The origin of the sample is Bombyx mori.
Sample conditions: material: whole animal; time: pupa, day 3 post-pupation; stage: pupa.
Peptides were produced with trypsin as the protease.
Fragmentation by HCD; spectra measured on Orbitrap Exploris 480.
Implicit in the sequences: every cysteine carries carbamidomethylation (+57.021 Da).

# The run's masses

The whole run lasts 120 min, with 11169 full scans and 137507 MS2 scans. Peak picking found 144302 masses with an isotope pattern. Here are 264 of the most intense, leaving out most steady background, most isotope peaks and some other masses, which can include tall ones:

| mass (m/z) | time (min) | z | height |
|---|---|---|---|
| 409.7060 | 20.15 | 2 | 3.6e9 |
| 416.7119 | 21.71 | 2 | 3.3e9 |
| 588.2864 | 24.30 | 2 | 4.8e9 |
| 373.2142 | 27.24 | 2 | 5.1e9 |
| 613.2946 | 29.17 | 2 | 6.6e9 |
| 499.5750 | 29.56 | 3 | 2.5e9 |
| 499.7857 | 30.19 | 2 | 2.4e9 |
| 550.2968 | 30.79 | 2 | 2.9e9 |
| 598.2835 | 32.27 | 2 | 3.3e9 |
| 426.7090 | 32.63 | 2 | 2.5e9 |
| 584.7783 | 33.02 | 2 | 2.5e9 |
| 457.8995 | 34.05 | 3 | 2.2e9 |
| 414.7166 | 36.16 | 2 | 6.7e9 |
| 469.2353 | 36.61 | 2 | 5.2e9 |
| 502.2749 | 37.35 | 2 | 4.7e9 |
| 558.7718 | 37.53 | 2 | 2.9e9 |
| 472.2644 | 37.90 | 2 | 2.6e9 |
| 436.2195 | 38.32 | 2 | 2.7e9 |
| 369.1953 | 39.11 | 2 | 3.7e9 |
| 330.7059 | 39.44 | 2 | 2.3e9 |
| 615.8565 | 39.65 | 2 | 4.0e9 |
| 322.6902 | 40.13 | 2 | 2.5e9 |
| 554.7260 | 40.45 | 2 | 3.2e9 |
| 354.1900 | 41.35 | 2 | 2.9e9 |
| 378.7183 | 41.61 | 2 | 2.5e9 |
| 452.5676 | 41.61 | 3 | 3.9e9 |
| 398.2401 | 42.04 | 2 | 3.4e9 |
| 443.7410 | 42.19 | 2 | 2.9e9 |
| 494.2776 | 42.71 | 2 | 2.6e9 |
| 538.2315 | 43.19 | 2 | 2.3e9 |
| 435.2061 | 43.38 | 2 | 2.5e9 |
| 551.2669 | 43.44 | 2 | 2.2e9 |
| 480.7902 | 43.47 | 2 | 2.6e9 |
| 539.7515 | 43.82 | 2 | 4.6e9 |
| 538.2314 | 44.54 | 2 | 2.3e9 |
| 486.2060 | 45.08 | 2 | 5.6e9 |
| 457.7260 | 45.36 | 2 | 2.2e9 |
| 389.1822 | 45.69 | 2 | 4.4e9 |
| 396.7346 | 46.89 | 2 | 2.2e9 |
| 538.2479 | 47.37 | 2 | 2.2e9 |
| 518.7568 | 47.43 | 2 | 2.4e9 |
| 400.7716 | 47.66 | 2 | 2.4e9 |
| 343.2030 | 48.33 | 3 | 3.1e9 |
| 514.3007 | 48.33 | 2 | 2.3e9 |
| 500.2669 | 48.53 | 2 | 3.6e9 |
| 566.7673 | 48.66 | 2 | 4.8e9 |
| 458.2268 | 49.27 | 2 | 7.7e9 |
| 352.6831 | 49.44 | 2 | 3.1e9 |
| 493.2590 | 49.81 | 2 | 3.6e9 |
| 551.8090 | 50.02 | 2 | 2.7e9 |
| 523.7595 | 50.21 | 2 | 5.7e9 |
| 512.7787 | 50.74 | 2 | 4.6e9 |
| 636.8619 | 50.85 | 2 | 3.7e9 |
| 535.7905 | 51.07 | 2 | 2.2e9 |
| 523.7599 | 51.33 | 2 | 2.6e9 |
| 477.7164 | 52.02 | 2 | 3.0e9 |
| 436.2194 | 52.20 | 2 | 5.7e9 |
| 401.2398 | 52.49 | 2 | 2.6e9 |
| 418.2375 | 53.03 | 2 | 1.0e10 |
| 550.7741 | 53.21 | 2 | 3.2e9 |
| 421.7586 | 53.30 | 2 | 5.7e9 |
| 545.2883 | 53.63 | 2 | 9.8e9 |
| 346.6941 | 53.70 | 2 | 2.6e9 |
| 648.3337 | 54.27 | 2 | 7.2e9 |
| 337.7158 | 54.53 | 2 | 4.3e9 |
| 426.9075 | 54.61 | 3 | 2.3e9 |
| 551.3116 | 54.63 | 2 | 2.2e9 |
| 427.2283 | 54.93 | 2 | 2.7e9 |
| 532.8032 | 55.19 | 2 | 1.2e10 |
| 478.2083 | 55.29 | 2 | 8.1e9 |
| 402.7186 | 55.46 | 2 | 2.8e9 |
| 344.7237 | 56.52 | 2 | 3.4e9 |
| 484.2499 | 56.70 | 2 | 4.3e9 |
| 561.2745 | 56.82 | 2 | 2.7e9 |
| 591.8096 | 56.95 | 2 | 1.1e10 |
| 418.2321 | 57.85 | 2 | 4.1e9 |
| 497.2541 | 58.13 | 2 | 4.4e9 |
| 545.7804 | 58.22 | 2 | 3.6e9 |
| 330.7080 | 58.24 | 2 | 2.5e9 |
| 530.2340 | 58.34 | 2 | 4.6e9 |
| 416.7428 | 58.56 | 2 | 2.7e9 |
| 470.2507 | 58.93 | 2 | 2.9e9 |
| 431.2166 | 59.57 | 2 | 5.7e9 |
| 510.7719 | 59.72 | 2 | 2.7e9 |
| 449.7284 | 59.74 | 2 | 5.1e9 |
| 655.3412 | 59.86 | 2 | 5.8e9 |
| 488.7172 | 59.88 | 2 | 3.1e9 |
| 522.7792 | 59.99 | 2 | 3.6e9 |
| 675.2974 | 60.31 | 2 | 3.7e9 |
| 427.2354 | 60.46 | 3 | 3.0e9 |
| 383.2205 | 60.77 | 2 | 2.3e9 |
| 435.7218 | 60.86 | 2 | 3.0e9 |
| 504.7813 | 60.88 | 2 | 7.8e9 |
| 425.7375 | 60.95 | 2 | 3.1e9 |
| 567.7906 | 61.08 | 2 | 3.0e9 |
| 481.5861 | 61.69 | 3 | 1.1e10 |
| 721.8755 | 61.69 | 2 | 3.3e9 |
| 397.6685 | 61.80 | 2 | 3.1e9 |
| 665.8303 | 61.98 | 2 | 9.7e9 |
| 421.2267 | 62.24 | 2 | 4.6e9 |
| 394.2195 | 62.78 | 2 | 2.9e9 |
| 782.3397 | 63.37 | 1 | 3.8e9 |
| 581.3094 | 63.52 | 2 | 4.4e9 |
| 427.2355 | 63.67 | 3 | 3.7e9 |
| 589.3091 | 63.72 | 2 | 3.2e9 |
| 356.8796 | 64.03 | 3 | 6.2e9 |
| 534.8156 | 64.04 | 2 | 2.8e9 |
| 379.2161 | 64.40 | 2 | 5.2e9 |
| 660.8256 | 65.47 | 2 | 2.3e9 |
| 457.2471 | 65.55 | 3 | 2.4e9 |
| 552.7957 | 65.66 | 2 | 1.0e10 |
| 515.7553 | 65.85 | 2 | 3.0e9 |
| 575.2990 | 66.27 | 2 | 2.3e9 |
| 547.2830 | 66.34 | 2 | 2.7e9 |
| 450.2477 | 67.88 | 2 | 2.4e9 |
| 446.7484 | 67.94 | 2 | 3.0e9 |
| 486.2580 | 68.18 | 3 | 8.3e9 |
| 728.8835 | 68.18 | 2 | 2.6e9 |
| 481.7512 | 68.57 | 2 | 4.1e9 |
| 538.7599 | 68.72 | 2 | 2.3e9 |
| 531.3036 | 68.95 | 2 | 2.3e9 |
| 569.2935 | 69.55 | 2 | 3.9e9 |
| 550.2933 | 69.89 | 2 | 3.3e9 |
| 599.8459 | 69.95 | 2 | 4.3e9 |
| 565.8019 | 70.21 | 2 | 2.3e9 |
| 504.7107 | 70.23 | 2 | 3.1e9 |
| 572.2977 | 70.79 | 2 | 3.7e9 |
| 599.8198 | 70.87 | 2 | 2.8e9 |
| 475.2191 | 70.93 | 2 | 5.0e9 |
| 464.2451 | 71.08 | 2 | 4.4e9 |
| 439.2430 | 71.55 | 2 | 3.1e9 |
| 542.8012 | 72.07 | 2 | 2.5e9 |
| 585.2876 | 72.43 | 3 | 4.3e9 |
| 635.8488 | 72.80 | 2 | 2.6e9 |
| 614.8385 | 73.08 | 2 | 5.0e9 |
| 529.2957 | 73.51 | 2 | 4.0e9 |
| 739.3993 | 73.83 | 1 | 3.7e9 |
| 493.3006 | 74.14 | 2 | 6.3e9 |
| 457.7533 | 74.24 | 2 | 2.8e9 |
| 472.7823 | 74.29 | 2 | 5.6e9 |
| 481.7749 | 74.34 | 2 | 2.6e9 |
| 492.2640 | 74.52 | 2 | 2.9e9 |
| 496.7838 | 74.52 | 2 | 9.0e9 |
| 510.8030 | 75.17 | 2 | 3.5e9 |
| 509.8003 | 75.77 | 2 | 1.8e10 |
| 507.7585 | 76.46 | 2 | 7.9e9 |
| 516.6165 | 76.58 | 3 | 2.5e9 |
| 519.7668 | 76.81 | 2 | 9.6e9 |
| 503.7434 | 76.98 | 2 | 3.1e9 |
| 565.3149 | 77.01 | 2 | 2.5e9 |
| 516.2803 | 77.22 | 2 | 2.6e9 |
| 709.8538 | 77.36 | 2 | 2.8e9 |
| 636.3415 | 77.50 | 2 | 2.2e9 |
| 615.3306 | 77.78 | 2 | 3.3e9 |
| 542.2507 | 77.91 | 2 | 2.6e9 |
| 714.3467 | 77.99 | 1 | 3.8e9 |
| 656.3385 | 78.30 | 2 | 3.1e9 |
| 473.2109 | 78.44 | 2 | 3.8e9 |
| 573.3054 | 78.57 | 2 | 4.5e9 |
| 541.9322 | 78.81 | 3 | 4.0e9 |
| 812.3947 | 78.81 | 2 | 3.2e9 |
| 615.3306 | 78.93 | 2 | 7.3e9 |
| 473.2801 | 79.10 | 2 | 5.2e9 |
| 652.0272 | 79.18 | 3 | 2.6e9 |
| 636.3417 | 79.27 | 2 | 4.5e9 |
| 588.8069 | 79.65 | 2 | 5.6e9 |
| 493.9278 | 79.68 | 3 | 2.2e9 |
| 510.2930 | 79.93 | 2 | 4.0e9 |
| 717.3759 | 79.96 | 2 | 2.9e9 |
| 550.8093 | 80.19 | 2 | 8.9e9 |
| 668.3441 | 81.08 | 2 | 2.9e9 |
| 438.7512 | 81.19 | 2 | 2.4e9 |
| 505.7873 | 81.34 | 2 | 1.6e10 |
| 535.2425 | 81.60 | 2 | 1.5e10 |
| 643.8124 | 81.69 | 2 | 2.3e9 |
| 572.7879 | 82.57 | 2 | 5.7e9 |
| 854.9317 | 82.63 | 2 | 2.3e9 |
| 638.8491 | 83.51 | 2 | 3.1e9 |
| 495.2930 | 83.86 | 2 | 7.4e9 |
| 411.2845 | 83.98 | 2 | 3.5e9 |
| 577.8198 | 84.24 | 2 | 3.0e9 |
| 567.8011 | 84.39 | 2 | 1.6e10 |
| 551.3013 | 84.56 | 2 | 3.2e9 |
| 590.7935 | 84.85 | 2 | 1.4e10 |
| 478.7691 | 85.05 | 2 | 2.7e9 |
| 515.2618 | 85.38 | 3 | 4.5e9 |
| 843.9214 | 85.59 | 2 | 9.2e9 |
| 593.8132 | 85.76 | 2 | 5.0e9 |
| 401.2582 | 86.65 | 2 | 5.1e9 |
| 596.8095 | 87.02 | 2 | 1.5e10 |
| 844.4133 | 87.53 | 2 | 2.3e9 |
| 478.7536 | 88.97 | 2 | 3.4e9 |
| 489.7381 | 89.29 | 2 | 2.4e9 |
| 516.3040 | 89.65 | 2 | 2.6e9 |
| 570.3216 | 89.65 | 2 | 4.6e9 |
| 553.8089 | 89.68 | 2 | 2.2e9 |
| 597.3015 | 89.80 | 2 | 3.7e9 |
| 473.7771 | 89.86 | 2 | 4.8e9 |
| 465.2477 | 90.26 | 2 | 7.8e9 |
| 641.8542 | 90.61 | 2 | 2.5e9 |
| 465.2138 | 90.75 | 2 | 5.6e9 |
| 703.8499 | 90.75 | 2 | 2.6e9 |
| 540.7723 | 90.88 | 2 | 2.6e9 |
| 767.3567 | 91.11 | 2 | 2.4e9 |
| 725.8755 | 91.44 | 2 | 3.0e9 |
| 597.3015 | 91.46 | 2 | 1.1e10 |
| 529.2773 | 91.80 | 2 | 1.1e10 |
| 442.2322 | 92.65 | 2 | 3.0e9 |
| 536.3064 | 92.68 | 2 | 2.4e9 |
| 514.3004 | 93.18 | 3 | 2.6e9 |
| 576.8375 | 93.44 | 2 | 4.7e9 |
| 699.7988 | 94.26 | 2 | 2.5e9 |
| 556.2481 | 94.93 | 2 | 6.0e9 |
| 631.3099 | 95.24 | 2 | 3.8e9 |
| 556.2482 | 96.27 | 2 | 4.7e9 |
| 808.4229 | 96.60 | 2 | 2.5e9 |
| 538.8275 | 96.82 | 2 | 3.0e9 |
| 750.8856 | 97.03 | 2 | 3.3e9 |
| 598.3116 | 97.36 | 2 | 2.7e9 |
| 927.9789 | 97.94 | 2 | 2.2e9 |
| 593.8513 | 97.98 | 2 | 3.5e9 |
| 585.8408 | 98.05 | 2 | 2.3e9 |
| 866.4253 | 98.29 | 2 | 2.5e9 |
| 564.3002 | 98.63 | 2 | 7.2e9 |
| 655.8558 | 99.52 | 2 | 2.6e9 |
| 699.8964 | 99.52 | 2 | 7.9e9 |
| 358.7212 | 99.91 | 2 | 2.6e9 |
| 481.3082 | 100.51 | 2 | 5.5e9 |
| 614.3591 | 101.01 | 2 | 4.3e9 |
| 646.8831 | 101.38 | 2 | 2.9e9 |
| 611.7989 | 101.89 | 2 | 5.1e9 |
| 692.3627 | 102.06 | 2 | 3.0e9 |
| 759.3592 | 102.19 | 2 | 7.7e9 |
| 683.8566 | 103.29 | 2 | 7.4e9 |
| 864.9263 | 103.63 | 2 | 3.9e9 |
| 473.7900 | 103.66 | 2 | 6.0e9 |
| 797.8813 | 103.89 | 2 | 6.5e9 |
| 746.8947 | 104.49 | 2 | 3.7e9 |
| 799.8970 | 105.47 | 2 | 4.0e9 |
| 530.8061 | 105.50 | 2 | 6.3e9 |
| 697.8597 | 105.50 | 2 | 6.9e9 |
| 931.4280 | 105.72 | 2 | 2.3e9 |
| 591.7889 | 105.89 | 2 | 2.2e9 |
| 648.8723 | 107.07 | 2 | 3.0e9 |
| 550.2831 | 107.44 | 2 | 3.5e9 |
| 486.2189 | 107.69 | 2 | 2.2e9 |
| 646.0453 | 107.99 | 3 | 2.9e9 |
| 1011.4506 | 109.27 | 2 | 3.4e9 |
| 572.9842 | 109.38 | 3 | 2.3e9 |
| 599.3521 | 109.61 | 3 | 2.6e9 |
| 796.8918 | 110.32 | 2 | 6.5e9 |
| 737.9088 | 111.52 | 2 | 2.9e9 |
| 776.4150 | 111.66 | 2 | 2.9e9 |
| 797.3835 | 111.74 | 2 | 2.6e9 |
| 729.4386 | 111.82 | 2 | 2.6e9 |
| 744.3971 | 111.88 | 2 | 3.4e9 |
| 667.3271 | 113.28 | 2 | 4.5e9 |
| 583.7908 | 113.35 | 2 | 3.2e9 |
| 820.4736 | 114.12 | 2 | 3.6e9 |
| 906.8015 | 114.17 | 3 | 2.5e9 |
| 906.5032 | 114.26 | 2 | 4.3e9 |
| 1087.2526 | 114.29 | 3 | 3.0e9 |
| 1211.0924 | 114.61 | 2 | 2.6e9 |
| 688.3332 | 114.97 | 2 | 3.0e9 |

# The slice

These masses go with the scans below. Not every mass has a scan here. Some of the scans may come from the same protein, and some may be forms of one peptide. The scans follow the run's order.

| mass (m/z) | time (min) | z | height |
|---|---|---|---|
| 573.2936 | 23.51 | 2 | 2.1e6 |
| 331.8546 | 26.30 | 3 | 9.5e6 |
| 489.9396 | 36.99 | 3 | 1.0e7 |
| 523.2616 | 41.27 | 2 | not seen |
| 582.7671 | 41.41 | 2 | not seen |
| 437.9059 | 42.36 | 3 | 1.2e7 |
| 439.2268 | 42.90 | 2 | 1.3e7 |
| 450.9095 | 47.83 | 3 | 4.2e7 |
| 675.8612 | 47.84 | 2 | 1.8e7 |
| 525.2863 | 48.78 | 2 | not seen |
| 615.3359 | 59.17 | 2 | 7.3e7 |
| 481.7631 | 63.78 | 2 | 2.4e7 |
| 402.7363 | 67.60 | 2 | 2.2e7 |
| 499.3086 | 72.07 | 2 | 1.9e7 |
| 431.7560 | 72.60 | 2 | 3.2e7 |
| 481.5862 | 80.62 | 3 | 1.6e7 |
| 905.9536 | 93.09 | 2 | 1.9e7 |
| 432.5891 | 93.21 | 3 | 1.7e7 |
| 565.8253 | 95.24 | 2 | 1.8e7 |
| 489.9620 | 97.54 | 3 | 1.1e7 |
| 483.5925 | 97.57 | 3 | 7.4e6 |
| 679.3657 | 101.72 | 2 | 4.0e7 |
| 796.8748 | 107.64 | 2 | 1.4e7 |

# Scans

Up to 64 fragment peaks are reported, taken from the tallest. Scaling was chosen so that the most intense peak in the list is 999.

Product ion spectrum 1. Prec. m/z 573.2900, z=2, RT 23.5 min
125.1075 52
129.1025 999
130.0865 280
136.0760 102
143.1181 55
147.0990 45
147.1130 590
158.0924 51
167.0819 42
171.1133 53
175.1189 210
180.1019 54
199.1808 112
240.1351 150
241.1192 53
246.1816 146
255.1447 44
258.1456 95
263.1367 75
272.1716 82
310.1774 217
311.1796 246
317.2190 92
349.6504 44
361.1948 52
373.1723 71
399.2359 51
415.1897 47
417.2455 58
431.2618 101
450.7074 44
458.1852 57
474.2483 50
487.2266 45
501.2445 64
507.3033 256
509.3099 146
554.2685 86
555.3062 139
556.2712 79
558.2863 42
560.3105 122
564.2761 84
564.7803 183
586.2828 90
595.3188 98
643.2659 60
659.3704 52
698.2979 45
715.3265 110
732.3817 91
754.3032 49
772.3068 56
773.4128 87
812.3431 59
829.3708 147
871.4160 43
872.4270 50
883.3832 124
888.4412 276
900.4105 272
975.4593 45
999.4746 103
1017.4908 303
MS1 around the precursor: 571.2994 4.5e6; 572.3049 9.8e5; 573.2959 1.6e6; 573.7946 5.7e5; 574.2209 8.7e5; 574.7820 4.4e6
Fragment annotation: 147.1130 y1, 246.1816 y2, 317.2190 y3, 431.2618 y4, 560.3105 y5, 659.3704 y6, 773.4128 y7, 888.4412 y8, 1017.4908 y9, 258.1456 b2, 373.1723 b3, 586.2828 b5, 715.3265 b6, 829.3708 b7, 415.1897 b7²⁺, 900.4105 b8, 450.7074 b8²⁺, 999.4746 b9, 129.1025 y1-H2O, 130.0865 y1-NH3, 871.4160 y8-NH3, 240.1351 b2-H2O, 241.1192 b2-NH3, 698.2979 b6-NH3, 349.6504 b6-NH3²⁺, 812.3431 b7-NH3, 883.3832 b8-NH3, 558.2863 a5, 564.7803 p-NH3²⁺, 143.1181 AV-CO internal, 171.1133 AV internal, 458.1852 EDNV internal
Potential peptides: {"KEDNVENAVK": 0.90}

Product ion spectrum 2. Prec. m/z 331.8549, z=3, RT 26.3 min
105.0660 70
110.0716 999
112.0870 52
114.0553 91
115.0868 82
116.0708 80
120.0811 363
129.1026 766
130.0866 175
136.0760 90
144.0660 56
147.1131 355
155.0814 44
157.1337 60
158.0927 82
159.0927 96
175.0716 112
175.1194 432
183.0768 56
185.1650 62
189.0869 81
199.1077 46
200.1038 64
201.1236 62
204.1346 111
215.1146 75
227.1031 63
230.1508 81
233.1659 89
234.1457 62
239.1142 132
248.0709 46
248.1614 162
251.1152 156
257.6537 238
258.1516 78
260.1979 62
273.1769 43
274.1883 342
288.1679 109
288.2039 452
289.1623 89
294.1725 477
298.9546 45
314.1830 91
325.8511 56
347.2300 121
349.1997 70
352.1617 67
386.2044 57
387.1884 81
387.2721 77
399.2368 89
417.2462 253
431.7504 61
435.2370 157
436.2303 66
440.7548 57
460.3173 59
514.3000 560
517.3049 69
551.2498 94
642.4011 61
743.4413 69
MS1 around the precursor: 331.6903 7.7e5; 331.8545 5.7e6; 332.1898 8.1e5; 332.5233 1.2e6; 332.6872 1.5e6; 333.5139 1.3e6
Fragment annotation: 175.1194 y1, 288.2039 y2, 417.2462 y3, 514.3000 y4, 257.6537 y4²⁺, 642.4011 y5, 743.4413 y6, 440.7548 y7²⁺, 294.1725 y7³⁺, 114.0553 b1, 251.1152 b2, 352.1617 b3, 289.1623 b5²⁺, 158.0927 y1-NH3, 399.2368 y3-H2O, 431.7504 y7-H2O²⁺, 325.8511 p-H2O³⁺, 199.1077 PE-CO internal, 227.1031 PE internal, 230.1508 TK internal, 239.1142 HT internal, 110.0716 imm. H, 112.0870 imm. R-NH3
Potential peptides: {"(+42.01)-AHTKPEIR": 0.99}

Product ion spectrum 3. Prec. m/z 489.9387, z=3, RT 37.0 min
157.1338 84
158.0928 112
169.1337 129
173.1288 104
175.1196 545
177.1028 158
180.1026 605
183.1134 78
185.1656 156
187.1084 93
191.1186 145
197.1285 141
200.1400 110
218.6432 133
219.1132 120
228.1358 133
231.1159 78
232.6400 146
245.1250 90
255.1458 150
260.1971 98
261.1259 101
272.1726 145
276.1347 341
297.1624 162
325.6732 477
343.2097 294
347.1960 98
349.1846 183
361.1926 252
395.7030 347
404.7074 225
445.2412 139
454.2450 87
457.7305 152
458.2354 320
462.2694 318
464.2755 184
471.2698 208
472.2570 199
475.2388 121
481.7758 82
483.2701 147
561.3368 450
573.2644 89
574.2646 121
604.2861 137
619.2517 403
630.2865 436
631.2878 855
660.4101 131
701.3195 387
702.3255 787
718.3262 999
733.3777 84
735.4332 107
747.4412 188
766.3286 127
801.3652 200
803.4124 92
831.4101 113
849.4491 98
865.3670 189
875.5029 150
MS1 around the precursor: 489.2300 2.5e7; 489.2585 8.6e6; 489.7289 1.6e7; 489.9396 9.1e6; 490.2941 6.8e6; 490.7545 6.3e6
Fragment annotation: 175.1196 y1, 349.1846 y3, 462.2694 y4, 561.3368 y5, 660.4101 y6, 747.4412 y7, 875.5029 y9, 464.2755 b4, 232.6400 b4²⁺, 297.1624 b5²⁺, 325.6732 b6²⁺, 361.1926 b7²⁺, 404.7074 b8²⁺, 454.2450 b9²⁺, 158.0928 y1-NH3, 245.1250 y2-NH3, 445.2412 y4-NH3, 395.7030 b8-H2O²⁺
Potential peptides: {"RLGHEGASVVISSR": 0.99}

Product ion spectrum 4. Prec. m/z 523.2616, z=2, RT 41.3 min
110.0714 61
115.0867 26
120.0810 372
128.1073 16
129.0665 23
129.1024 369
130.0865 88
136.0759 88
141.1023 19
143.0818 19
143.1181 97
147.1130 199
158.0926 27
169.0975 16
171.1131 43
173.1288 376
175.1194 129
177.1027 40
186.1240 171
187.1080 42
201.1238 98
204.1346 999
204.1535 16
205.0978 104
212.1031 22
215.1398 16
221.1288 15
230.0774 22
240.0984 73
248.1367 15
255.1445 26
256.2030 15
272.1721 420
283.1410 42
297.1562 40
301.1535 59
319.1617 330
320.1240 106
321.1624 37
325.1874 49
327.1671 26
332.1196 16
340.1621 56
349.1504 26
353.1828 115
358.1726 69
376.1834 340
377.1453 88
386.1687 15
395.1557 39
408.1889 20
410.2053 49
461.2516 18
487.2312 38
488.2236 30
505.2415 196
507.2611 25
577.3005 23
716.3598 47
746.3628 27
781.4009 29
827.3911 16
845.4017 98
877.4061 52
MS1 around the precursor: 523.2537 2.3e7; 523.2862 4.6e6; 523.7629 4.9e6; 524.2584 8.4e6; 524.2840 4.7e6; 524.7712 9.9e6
Fragment annotation: 175.1194 y1, 272.1721 y2, 716.3598 y6, 845.4017 y7, 201.1238 b2, 158.0926 y1-NH3, 255.1445 y2-NH3, 827.3911 y7-H2O, 173.1288 a2
Potential peptides: {"TVESLEDPR": 0.98}

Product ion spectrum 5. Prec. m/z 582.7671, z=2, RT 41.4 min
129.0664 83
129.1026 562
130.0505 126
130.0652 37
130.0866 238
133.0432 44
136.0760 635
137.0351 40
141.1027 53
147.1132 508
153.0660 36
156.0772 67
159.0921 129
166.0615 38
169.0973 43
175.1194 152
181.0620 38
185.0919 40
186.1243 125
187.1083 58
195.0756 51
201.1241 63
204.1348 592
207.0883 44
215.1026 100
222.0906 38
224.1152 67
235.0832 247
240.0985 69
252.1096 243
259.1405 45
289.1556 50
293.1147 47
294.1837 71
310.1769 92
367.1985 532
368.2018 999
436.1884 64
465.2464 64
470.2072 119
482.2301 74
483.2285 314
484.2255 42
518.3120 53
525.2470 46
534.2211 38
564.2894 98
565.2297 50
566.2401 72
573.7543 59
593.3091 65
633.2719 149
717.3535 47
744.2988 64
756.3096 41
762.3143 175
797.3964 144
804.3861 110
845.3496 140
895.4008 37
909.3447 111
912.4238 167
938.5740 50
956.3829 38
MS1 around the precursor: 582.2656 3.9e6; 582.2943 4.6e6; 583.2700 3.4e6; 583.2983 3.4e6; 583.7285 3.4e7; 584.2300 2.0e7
Fragment annotation: 175.1194 y1, 717.3535 y6, 804.3861 y7, 762.3143 b7, 744.2988 b7-H2O, 159.0921 imm. W
Potential peptides: {"SSWSANEEVR": 0.90}

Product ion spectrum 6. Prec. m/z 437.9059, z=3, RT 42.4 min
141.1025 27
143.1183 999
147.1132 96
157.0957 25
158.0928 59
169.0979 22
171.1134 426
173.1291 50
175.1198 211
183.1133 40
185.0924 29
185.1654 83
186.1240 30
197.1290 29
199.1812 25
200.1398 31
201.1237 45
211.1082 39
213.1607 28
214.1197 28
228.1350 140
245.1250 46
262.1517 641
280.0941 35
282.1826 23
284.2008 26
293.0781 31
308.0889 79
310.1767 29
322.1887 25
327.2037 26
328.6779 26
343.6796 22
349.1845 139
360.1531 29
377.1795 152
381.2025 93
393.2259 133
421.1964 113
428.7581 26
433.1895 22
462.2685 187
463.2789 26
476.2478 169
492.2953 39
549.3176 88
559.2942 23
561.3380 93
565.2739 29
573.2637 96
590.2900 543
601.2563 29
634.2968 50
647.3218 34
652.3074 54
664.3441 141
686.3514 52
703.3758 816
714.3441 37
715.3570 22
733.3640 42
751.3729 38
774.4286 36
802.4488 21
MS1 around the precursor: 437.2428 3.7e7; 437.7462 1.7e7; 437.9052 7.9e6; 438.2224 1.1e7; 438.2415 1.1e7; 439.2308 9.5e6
Against scan 3, the neutral mass is about 156.10 Da lighter. The peaks in common include scan 3's y1, y3, y4 and y5.
Fragment annotation: 175.1198 y1, 262.1517 y2, 349.1845 y3, 462.2685 y4, 561.3380 y5, 381.2025 y11³⁺, 171.1134 b2, 565.2739 b6, 652.3074 b7, 751.3729 b8, 158.0928 y1-NH3, 245.1250 y2-NH3, 634.2968 b7-H2O, 733.3640 b8-H2O, 143.1183 a2, 173.1291 IS-CO internal, 183.1133 IS-H2O internal, 185.1654 VI-CO internal, 201.1237 IS internal, 213.1607 VI internal
Potential peptides: {"LGHEGASVVISSR": 0.98}

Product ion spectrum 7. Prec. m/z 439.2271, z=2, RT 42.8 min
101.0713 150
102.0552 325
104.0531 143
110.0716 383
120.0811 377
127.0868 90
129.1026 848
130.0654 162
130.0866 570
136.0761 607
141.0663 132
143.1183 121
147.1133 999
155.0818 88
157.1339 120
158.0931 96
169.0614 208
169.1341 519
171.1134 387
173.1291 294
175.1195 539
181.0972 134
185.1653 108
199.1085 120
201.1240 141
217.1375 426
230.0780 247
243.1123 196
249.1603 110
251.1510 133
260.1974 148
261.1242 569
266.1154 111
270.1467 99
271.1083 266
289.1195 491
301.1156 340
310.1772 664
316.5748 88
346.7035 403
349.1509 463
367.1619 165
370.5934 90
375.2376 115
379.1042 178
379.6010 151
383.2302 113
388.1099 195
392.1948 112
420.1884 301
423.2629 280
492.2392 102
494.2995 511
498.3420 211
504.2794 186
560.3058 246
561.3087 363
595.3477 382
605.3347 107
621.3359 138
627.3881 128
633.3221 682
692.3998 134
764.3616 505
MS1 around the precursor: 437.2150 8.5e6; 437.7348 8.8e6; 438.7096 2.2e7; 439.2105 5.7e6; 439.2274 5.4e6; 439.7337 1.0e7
Fragment annotation: 175.1195 y1, 375.2376 y3, 504.2794 y4, 633.3221 y5, 764.3616 y6, 158.0931 y1-NH3, 217.1375 a2, 102.0552 imm. E, 104.0531 imm. M
Potential peptides: {"IMEESLR": 0.99}

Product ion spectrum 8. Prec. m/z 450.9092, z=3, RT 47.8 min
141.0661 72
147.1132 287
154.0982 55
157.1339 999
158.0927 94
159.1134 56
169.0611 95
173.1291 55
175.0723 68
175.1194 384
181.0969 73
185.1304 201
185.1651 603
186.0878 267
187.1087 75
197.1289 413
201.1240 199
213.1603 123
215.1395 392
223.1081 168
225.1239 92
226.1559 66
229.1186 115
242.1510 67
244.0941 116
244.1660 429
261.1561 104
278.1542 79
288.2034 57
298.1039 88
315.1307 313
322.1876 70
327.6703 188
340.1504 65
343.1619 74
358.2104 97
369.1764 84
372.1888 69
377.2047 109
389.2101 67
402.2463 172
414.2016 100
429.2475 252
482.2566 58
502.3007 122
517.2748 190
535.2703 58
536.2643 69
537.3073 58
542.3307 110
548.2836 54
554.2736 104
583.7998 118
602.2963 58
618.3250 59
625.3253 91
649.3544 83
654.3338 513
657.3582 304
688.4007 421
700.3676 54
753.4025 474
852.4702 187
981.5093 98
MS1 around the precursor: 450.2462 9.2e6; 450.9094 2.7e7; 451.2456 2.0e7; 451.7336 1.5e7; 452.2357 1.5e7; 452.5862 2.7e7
Fragment annotation: 175.1194 y1, 288.2034 y2, 402.2463 y3, 517.2748 y4, 654.3338 y5, 327.6703 y5²⁺, 753.4025 y6, 377.2047 y6²⁺, 852.4702 y7, 981.5093 y8, 548.2836 y9²⁺, 583.7998 y10²⁺, 185.1304 b2, 158.0927 y1-NH3, 482.2566 y8-H2O²⁺, 157.1339 a2, 315.1307 ANE internal, 343.1619 NEV internal, 414.2016 ANEV internal
Potential peptides: {"AIANEVVHDNIR": 0.99}

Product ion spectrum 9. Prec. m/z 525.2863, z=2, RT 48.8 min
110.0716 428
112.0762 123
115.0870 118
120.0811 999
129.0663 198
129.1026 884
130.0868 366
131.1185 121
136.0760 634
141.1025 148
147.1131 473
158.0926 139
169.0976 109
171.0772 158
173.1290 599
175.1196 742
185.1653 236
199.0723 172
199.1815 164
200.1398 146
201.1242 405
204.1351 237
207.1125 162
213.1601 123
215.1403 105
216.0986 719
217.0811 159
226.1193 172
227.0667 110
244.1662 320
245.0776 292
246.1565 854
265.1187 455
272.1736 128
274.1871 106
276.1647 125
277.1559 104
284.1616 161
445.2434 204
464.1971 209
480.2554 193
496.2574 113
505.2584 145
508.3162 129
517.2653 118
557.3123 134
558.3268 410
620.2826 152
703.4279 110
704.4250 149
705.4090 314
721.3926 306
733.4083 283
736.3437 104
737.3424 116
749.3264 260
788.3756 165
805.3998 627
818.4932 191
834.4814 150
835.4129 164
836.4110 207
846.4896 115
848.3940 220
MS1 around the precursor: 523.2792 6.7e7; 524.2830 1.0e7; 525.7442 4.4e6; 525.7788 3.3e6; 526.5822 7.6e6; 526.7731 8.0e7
Fragment annotation: 147.1131 y1, 244.1662 y2, 445.2434 y4, 558.3268 y5, 721.3926 y6, 834.4814 y7, 216.0986 b2, 129.1026 y1-H2O, 130.0868 y1-NH3, 199.0723 b2-NH3, 136.0760 imm. Y
Potential peptides: {"TNLYISNPK": 0.95}

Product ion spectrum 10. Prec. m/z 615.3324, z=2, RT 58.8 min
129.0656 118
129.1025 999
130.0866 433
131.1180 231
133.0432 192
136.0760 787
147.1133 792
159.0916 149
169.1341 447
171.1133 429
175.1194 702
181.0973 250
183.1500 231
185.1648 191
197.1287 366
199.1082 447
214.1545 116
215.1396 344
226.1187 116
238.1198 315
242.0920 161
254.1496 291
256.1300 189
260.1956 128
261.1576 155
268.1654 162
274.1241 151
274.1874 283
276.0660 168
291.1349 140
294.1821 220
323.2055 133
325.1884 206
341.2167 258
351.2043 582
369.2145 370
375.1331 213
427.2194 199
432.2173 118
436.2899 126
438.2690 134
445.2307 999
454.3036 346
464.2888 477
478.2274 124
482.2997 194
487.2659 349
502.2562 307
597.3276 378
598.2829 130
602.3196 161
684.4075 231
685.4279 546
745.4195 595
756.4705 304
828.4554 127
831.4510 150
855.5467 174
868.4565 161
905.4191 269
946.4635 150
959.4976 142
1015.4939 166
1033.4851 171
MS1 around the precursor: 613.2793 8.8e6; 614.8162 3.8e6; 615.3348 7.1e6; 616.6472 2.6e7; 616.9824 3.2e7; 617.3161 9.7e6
Fragment annotation: 147.1133 y1, 685.4279 y7, 756.4705 y8, 855.5467 y9, 375.1331 b3, 129.1025 y1-H2O, 130.0866 y1-NH3, 133.0432 imm. C(cam)
Potential peptides: {"VN(+0.98)CVAPGIVATK": 0.70, "other": 0.30}

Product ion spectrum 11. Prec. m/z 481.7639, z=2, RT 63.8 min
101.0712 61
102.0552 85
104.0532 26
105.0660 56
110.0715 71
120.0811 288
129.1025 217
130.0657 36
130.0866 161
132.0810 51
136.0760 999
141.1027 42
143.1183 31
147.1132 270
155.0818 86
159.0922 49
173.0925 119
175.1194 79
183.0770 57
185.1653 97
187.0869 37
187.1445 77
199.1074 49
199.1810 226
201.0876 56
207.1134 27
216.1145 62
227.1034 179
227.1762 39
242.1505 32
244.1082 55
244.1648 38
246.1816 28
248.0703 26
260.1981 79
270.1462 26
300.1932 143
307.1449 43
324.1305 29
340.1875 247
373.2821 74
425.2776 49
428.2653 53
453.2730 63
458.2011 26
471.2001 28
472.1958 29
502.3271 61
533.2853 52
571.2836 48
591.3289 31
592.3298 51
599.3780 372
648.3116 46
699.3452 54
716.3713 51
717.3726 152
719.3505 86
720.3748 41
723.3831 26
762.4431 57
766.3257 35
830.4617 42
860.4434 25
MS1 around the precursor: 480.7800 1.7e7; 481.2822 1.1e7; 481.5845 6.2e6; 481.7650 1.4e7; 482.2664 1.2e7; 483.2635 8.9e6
Fragment annotation: 147.1132 y1, 260.1981 y2, 373.2821 y3, 502.3271 y4, 599.3780 y5, 300.1932 y5²⁺, 762.4431 y6, 201.0876 b2, 129.1025 y1-H2O, 130.0866 y1-NH3, 183.0770 b2-H2O, 102.0552 a1, 173.0925 a2, 199.1074 PE-CO internal, 199.1810 LI-CO internal, 227.1034 PE internal, 227.1762 LI internal, 340.1875 PEL internal, 453.2730 PELI internal, 136.0760 imm. Y
Potential peptides: {"EAYPELIK": 0.99}

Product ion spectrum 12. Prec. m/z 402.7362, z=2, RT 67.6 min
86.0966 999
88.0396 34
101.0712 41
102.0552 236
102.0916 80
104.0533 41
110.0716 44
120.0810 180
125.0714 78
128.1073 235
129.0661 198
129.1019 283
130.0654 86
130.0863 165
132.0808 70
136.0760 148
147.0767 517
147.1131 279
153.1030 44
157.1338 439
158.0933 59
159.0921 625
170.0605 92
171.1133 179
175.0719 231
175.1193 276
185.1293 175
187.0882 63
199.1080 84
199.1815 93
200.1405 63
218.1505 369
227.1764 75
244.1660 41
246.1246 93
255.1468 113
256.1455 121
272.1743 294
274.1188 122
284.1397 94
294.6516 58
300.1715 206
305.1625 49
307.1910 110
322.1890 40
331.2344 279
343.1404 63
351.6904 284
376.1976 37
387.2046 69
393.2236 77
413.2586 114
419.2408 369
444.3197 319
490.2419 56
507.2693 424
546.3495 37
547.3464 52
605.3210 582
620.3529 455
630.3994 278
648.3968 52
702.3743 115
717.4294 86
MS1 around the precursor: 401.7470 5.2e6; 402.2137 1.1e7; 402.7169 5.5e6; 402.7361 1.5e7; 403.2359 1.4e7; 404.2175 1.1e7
Fragment annotation: 147.1131 y1, 218.1505 y2, 331.2344 y3, 444.3197 y4, 630.3994 y5, 717.4294 y6, 175.0719 b2, 129.1019 y1-H2O, 130.0863 y1-NH3, 200.1405 y2-H2O, 307.1910 y5-NH3²⁺, 343.1404 b3-H2O, 147.0767 a2, 387.2046 SWL internal, 413.2586 WLL internal, 86.0966 imm. L/I, 159.0921 imm. W
Potential peptides: {"SSWLLAK": 0.98}

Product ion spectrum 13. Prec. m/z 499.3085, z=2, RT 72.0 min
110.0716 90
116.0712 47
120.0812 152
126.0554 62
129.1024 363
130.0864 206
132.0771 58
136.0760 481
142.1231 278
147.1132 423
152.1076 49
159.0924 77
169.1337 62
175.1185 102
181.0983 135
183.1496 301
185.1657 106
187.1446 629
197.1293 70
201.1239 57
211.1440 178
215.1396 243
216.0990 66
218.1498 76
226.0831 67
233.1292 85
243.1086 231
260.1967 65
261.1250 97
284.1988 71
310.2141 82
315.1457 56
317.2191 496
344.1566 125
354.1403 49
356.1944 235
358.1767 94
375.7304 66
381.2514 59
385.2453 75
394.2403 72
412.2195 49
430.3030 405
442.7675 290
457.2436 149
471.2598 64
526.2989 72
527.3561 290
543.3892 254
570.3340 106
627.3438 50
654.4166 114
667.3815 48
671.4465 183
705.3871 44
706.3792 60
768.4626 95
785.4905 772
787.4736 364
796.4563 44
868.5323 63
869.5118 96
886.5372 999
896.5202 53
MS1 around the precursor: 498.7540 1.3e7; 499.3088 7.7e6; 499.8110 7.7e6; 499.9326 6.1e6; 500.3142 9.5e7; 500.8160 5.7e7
Fragment annotation: 147.1132 y1, 218.1498 y2, 317.2191 y3, 430.3030 y4, 527.3561 y5, 787.4736 y7, 394.2403 y7²⁺, 442.7675 y8²⁺, 211.1440 b2, 471.2598 b4, 129.1024 y1-H2O, 130.0864 y1-NH3, 201.1239 y2-NH3, 183.1496 a2, 284.1988 IVA internal, 310.2141 PIV internal, 358.1767 PPY internal, 381.2514 PIVA internal, 570.3340 PYPIV internal, 667.3815 PPYPIV internal, 136.0760 imm. Y
Potential peptides: {"LPPYPIVAK": 0.99}

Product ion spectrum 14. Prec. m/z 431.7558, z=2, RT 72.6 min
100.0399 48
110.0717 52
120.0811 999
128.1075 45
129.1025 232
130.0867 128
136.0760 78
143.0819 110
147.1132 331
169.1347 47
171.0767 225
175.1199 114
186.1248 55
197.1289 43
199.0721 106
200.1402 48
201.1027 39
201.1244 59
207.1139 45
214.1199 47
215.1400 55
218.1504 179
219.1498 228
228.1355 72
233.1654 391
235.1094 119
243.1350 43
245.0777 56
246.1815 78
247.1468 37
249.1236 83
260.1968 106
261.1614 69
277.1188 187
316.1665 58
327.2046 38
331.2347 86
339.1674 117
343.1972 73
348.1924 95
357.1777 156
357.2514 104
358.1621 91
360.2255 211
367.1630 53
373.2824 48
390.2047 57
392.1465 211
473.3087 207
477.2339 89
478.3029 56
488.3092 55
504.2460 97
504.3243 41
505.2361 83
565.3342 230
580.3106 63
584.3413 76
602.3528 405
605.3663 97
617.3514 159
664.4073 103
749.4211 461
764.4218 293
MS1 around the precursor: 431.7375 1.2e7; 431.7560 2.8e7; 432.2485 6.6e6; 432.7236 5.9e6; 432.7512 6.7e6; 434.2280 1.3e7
Fragment annotation: 147.1132 y1, 246.1815 y2, 360.2255 y3, 473.3087 y4, 602.3528 y5, 749.4211 y6, 261.1614 b2, 390.2047 b3, 129.1025 y1-H2O, 130.0867 y1-NH3, 343.1972 y3-NH3, 584.3413 y5-H2O, 233.1654 a2, 186.1248 NV-CO internal, 200.1402 IN-CO internal, 214.1199 NV internal, 215.1400 EI-CO internal, 228.1355 IN internal, 243.1350 EI internal, 249.1236 FE-CO internal, 277.1188 FE internal, 327.2046 INV internal, 339.1674 EIN-H2O internal, 357.1777 EIN internal, 504.2460 FEIN internal, 120.0811 imm. F
Potential peptides: {"IFEINVK": 0.99}

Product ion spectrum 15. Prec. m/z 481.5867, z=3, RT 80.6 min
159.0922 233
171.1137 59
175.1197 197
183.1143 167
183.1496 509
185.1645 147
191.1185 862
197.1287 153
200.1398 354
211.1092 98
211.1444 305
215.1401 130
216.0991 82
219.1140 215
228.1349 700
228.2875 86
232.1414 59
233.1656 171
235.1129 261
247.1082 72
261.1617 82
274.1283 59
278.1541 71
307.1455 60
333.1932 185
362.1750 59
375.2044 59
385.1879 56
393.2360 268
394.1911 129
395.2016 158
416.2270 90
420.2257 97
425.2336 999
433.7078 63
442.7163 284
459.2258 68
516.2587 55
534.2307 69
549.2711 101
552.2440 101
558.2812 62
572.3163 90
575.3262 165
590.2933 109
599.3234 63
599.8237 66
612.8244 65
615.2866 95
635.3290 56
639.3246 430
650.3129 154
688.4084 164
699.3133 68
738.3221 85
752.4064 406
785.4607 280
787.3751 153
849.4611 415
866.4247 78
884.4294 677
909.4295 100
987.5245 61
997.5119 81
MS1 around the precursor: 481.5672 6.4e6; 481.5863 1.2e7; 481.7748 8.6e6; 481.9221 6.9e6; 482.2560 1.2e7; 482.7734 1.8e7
Fragment annotation: 333.1932 y2, 549.2711 y4, 650.3129 y5, 787.3751 y6, 394.1911 y6²⁺, 884.4294 y7, 442.7163 y7²⁺, 997.5119 y8, 612.8244 y10²⁺, 219.1140 b2, 385.1879 y6-H2O²⁺, 866.4247 y7-H2O, 433.7078 y7-H2O²⁺, 191.1185 a2, 375.2044 FLN internal, 552.2440 PHTSE internal, 738.3221 PHTSEW internal, 159.0922 imm. W
Potential peptides: {"AFLNLPHTSEWK": 0.99}

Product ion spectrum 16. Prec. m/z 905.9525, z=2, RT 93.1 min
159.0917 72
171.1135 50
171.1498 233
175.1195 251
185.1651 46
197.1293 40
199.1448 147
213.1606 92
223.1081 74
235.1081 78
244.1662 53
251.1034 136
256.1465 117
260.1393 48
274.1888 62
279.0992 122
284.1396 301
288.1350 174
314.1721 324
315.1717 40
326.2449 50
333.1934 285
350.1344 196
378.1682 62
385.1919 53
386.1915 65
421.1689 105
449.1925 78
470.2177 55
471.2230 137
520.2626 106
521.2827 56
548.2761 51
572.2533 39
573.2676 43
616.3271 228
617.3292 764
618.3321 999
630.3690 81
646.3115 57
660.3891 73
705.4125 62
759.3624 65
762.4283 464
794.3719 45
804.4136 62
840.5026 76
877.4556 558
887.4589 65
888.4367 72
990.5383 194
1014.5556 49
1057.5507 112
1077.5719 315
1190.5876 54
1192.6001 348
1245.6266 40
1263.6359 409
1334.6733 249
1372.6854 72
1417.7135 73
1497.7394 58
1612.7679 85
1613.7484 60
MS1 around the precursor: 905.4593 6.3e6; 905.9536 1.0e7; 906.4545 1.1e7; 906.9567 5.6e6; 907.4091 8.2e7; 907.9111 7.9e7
Fragment annotation: 175.1195 y1, 1190.5876 y10, 1417.7135 y13, 159.0917 imm. W
Potential peptides: {"M(+15.99)FVGGLSWQTSPESLR": 0.55, "other": 0.45}

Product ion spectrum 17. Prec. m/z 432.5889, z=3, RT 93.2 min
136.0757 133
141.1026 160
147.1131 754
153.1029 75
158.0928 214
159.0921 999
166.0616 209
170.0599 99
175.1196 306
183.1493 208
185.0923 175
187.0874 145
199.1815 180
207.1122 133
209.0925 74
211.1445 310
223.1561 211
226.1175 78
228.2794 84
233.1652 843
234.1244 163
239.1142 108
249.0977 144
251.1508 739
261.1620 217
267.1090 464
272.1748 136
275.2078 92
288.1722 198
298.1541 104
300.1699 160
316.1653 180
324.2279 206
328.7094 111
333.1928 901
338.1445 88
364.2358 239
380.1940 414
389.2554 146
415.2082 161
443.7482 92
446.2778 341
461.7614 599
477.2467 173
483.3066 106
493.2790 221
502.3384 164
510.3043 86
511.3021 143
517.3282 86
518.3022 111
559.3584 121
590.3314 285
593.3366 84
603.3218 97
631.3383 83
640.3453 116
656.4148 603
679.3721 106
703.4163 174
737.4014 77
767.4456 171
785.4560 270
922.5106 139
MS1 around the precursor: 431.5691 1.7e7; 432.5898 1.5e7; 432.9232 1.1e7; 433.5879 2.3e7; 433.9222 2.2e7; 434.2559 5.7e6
Fragment annotation: 147.1131 y1, 333.1928 y2, 446.2778 y3, 559.3584 y4, 656.4148 y5, 328.7094 y5²⁺, 785.4560 y6, 922.5106 y7, 461.7614 y7²⁺, 518.3022 y8²⁺, 261.1620 b2, 511.3021 b4, 640.3453 b5, 737.4014 b6, 316.1653 y2-NH3, 767.4456 y6-H2O, 233.1652 a2, 483.3066 a4, 183.1493 PI-CO internal, 211.1445 PI internal, 223.1561 LH-CO internal, 239.1142 HE-CO internal, 249.0977 HE-H2O internal, 251.1508 LH internal, 267.1090 HE internal, 272.1748 IW-CO internal, 300.1699 IW internal, 324.2279 PII internal, 364.2358 LLH internal, 380.1940 LHE internal, 477.2467 LHEP internal, 493.2790 LLHE internal, 510.3043 PIIW internal, 159.0921 imm. W
Potential peptides: {"FLLHEPIIWK": 0.99}

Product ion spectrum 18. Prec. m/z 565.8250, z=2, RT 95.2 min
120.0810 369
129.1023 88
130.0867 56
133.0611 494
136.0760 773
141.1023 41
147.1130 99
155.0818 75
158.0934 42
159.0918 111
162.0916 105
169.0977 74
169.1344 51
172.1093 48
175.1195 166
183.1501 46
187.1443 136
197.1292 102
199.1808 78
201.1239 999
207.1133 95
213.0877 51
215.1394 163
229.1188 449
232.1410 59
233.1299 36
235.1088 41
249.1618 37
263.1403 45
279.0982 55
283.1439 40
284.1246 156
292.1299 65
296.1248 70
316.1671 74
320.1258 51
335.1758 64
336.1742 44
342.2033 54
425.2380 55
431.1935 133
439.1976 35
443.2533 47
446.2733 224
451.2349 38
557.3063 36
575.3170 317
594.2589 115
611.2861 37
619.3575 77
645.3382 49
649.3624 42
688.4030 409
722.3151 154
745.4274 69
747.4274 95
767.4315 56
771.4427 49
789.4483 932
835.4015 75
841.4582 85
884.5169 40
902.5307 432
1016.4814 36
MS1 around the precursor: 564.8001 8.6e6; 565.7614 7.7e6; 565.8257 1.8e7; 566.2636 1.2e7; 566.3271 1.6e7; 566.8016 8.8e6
Fragment annotation: 175.1195 y1, 232.1410 y2, 446.2733 y4, 575.3170 y5, 688.4030 y6, 789.4483 y7, 902.5307 y8, 229.1188 b2, 342.2033 b3, 443.2533 b4, 158.0934 y1-NH3, 771.4427 y7-H2O, 884.5169 y8-H2O, 425.2380 b4-H2O, 201.1239 a2, 187.1443 IT-CO internal, 197.1292 IT-H2O internal, 215.1394 IT internal
Potential peptides: {"DIITLETLGR": 0.99}

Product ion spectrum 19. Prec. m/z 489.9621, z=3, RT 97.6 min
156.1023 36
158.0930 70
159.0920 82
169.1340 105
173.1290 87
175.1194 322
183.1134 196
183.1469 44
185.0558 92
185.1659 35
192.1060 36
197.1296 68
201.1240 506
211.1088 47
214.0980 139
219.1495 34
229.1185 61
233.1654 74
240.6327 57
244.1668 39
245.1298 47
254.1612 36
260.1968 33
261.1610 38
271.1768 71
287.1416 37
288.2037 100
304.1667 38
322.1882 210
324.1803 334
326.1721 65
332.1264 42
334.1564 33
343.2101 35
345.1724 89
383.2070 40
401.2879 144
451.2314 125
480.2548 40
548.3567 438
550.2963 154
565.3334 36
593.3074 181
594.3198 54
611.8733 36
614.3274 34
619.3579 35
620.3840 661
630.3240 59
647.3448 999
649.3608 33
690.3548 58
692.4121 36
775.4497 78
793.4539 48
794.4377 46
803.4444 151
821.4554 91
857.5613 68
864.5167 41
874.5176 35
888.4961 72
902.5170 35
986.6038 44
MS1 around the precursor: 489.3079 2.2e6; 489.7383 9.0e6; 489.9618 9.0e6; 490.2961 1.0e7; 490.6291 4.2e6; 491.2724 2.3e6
Fragment annotation: 175.1194 y1, 288.2037 y2, 401.2879 y3, 548.3567 y4, 857.5613 y7, 986.6038 y8, 620.3840 y10²⁺, 229.1185 b2, 326.1721 b3, 821.4554 b7, 158.0930 y1-NH3, 271.1768 y2-NH3, 611.8733 y10-NH3²⁺, 211.1088 b2-H2O, 593.3074 b5-H2O, 690.3548 b6-H2O, 803.4444 b7-H2O, 902.5170 b8-H2O, 201.1240 a2, 793.4539 a7, 169.1340 VP-CO internal, 197.1296 VP internal, 233.1654 FI-CO internal, 254.1612 PR internal, 261.1610 FI internal, 383.2070 PRE internal, 480.2548 PREP internal, 692.4121 PREPLV internal
Potential peptides: {"EVPREPLVFIIR": 0.99}

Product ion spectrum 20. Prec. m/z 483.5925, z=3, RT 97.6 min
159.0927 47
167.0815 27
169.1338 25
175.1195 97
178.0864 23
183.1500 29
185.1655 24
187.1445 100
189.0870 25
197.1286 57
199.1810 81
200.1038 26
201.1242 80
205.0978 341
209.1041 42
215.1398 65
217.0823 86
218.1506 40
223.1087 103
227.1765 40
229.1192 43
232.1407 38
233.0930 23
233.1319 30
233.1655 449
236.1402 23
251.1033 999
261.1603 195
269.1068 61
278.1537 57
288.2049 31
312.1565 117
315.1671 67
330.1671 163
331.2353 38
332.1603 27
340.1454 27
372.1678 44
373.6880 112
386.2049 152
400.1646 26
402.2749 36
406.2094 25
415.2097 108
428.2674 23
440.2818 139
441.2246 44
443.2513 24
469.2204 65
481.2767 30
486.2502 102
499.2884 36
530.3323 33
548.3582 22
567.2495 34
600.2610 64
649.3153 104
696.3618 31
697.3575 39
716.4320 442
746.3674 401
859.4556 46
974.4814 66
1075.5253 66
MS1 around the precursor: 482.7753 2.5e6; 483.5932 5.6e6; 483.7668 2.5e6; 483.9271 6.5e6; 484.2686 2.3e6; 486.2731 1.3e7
Fragment annotation: 278.1537 y2, 415.2097 y3, 486.2502 y4, 649.3153 y5, 746.3674 y6, 373.6880 y6²⁺, 859.4556 y7, 974.4814 y8, 1075.5253 y9, 261.1603 b2, 469.2204 y4-NH3, 233.1655 a2, 312.1565 LTD-H2O internal, 330.1671 LTD internal, 332.1603 PYA internal, 340.1454 AHM internal, 372.1678 YAH internal, 443.2513 LLTD internal, 600.2610 PYAHM internal
Potential peptides: {"FLLTDLPYAHMK": 0.99}

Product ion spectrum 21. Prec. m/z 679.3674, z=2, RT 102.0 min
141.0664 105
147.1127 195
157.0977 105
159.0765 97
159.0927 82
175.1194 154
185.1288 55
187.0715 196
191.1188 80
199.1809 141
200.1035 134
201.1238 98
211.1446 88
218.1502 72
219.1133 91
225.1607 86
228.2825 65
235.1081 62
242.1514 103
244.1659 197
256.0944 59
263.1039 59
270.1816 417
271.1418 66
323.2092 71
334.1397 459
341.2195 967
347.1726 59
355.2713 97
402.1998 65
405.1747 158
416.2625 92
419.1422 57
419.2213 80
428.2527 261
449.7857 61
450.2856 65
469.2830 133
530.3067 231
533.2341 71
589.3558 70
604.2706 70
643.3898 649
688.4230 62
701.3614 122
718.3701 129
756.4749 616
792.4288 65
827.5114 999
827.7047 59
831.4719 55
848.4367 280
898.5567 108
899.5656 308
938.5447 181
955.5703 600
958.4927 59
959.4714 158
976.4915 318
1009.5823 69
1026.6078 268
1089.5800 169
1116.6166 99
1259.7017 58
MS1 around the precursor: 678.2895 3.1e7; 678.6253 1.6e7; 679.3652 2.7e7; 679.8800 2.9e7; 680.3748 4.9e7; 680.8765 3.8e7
Fragment annotation: nothing assigned
Potential peptides: not identified
Some peaks fit a peptide that may have been co-isolated: VGLIQFCISPPK (2+), giving 147.1127 y1, 157.0977 b2, 244.1659 y2, 270.1816 b3, 341.2195 y3, 428.2527 y4, 701.3614 y6, 848.4367 y7, 976.4915 y8, 1089.5800 y9

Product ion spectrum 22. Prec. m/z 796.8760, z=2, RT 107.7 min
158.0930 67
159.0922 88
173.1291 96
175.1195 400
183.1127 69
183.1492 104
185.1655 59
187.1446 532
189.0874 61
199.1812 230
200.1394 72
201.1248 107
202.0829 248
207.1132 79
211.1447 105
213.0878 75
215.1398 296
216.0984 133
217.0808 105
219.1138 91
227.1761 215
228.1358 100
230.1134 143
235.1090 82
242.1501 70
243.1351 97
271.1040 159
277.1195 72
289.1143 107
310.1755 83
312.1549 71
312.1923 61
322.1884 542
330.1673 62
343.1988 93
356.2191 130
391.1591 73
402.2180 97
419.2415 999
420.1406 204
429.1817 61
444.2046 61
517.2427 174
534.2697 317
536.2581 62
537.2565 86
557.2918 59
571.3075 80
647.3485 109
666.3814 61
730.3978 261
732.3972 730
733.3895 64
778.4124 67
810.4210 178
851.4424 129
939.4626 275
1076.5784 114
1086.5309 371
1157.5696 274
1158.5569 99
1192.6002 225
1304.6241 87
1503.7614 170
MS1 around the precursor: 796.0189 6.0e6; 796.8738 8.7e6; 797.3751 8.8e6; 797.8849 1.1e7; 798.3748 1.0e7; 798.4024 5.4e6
Fragment annotation: 175.1195 y1, 322.1884 y2, 534.2697 y4, 647.3485 y5, 810.4210 y6, 939.4626 y7, 1086.5309 y8, 1157.5696 y9, 1304.6241 y10, 202.0829 b2, 289.1143 b3, 158.0930 y1-NH3, 517.2427 y4-NH3, 271.1040 b3-H2O
Potential peptides: {"SNSFAFEYIPDFR": 0.99}

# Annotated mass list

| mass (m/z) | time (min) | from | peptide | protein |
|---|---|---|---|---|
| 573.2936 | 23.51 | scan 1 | KEDNVENAVK | Dehydrogenase/reductase SDR family member 4 (A0A8R2AQH2) |
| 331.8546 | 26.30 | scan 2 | (+42.01)-AHTKPEIR | Uncharacterized protein (A0A8R2LWK6) |
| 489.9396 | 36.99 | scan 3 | RLGHEGASVVISSR | Dehydrogenase/reductase SDR family member 4 (A0A8R2AQH2) |
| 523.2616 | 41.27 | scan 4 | TVESLEDPR | Nuclear receptor-binding protein homolog (A0A8R2LY31) |
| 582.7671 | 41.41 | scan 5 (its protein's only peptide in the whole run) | SSWSANEEVR | Transcriptional adapter (A0A8R2C562) (rests on one peptide) |
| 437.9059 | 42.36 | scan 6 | LGHEGASVVISSR | Dehydrogenase/reductase SDR family member 4 (A0A8R2AQH2) |
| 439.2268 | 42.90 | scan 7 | IMEESLR | Nuclear receptor-binding protein homolog (A0A8R2LY31) |
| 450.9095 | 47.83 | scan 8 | AIANEVVHDNIR | Dehydrogenase/reductase SDR family member 4 (A0A8R2AQH2) |
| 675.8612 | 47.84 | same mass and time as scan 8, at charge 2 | AIANEVVHDNIR | Dehydrogenase/reductase SDR family member 4 (A0A8R2AQH2) |
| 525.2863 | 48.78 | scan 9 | TNLYISNPK | Fibronectin type-III domain-containing protein (A0A8R2GA49) |
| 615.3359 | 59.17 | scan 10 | VN(+0.98)CVAPGIVATK (uncertain) | Dehydrogenase/reductase SDR family member 4 (A0A8R2AQH2), if the peptide is right |
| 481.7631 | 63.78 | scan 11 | EAYPELIK | Dehydrogenase/reductase SDR family member 4 (A0A8R2AQH2) |
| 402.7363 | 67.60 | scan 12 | SSWLLAK | Dehydrogenase/reductase SDR family member 4 (A0A8R2AQH2) |
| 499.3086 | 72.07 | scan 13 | LPPYPIVAK | Uncharacterized protein (A0A8R2LWK6) |
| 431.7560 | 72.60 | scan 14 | IFEINVK | Dehydrogenase/reductase SDR family member 4 (A0A8R2AQH2) |
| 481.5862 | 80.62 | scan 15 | AFLNLPHTSEWK | Uncharacterized protein (A0A8R2LWK6) |
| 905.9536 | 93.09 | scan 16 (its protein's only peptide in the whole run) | M(+15.99)FVGGLSWQTSPESLR (uncertain) | RRM domain-containing protein (A0A8R2AFH2), if the peptide is right (rests on one peptide) |
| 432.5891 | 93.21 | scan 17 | FLLHEPIIWK | Pescadillo homolog (A0A8R2LZU7) |
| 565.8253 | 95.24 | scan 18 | DIITLETLGR | Uncharacterized protein (A0A8R2LWK6) |
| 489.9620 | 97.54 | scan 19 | EVPREPLVFIIR | Pescadillo homolog (A0A8R2LZU7) |
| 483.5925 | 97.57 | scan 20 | FLLTDLPYAHMK | Fibronectin type-III domain-containing protein (A0A8R2GA49) |
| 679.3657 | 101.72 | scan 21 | unlabelled | - |
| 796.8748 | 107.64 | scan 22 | SNSFAFEYIPDFR | RHD domain-containing protein (A0A8R2QY42) |

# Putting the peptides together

- Scans 1, 3, 6, 8, 11, 12 and 14: 7 peptides of Dehydrogenase/reductase SDR family member 4 (A0A8R2AQH2). These scans cover residues 52-75, 138-159 and 196-207 of its 279 residues. Scan 10 may belong here too.
- Scans 2, 13, 15 and 18: 4 peptides of Uncharacterized protein (A0A8R2LWK6). These scans cover residues 2-9, 206-224 and 238-249 of its 288 residues.
- Scans 4 and 7: 2 peptides of Nuclear receptor-binding protein homolog (A0A8R2LY31). These scans cover residues 264-272 and 481-487 of its 514 residues.
- Scans 9 and 20: 2 peptides of Fibronectin type-III domain-containing protein (A0A8R2GA49). These scans cover residues 302-313 and 602-610 of its 1254 residues.
- Scans 17 and 19: 2 peptides of Pescadillo homolog (A0A8R2LZU7). These scans cover residues 72-81 and 337-348 of its 611 residues.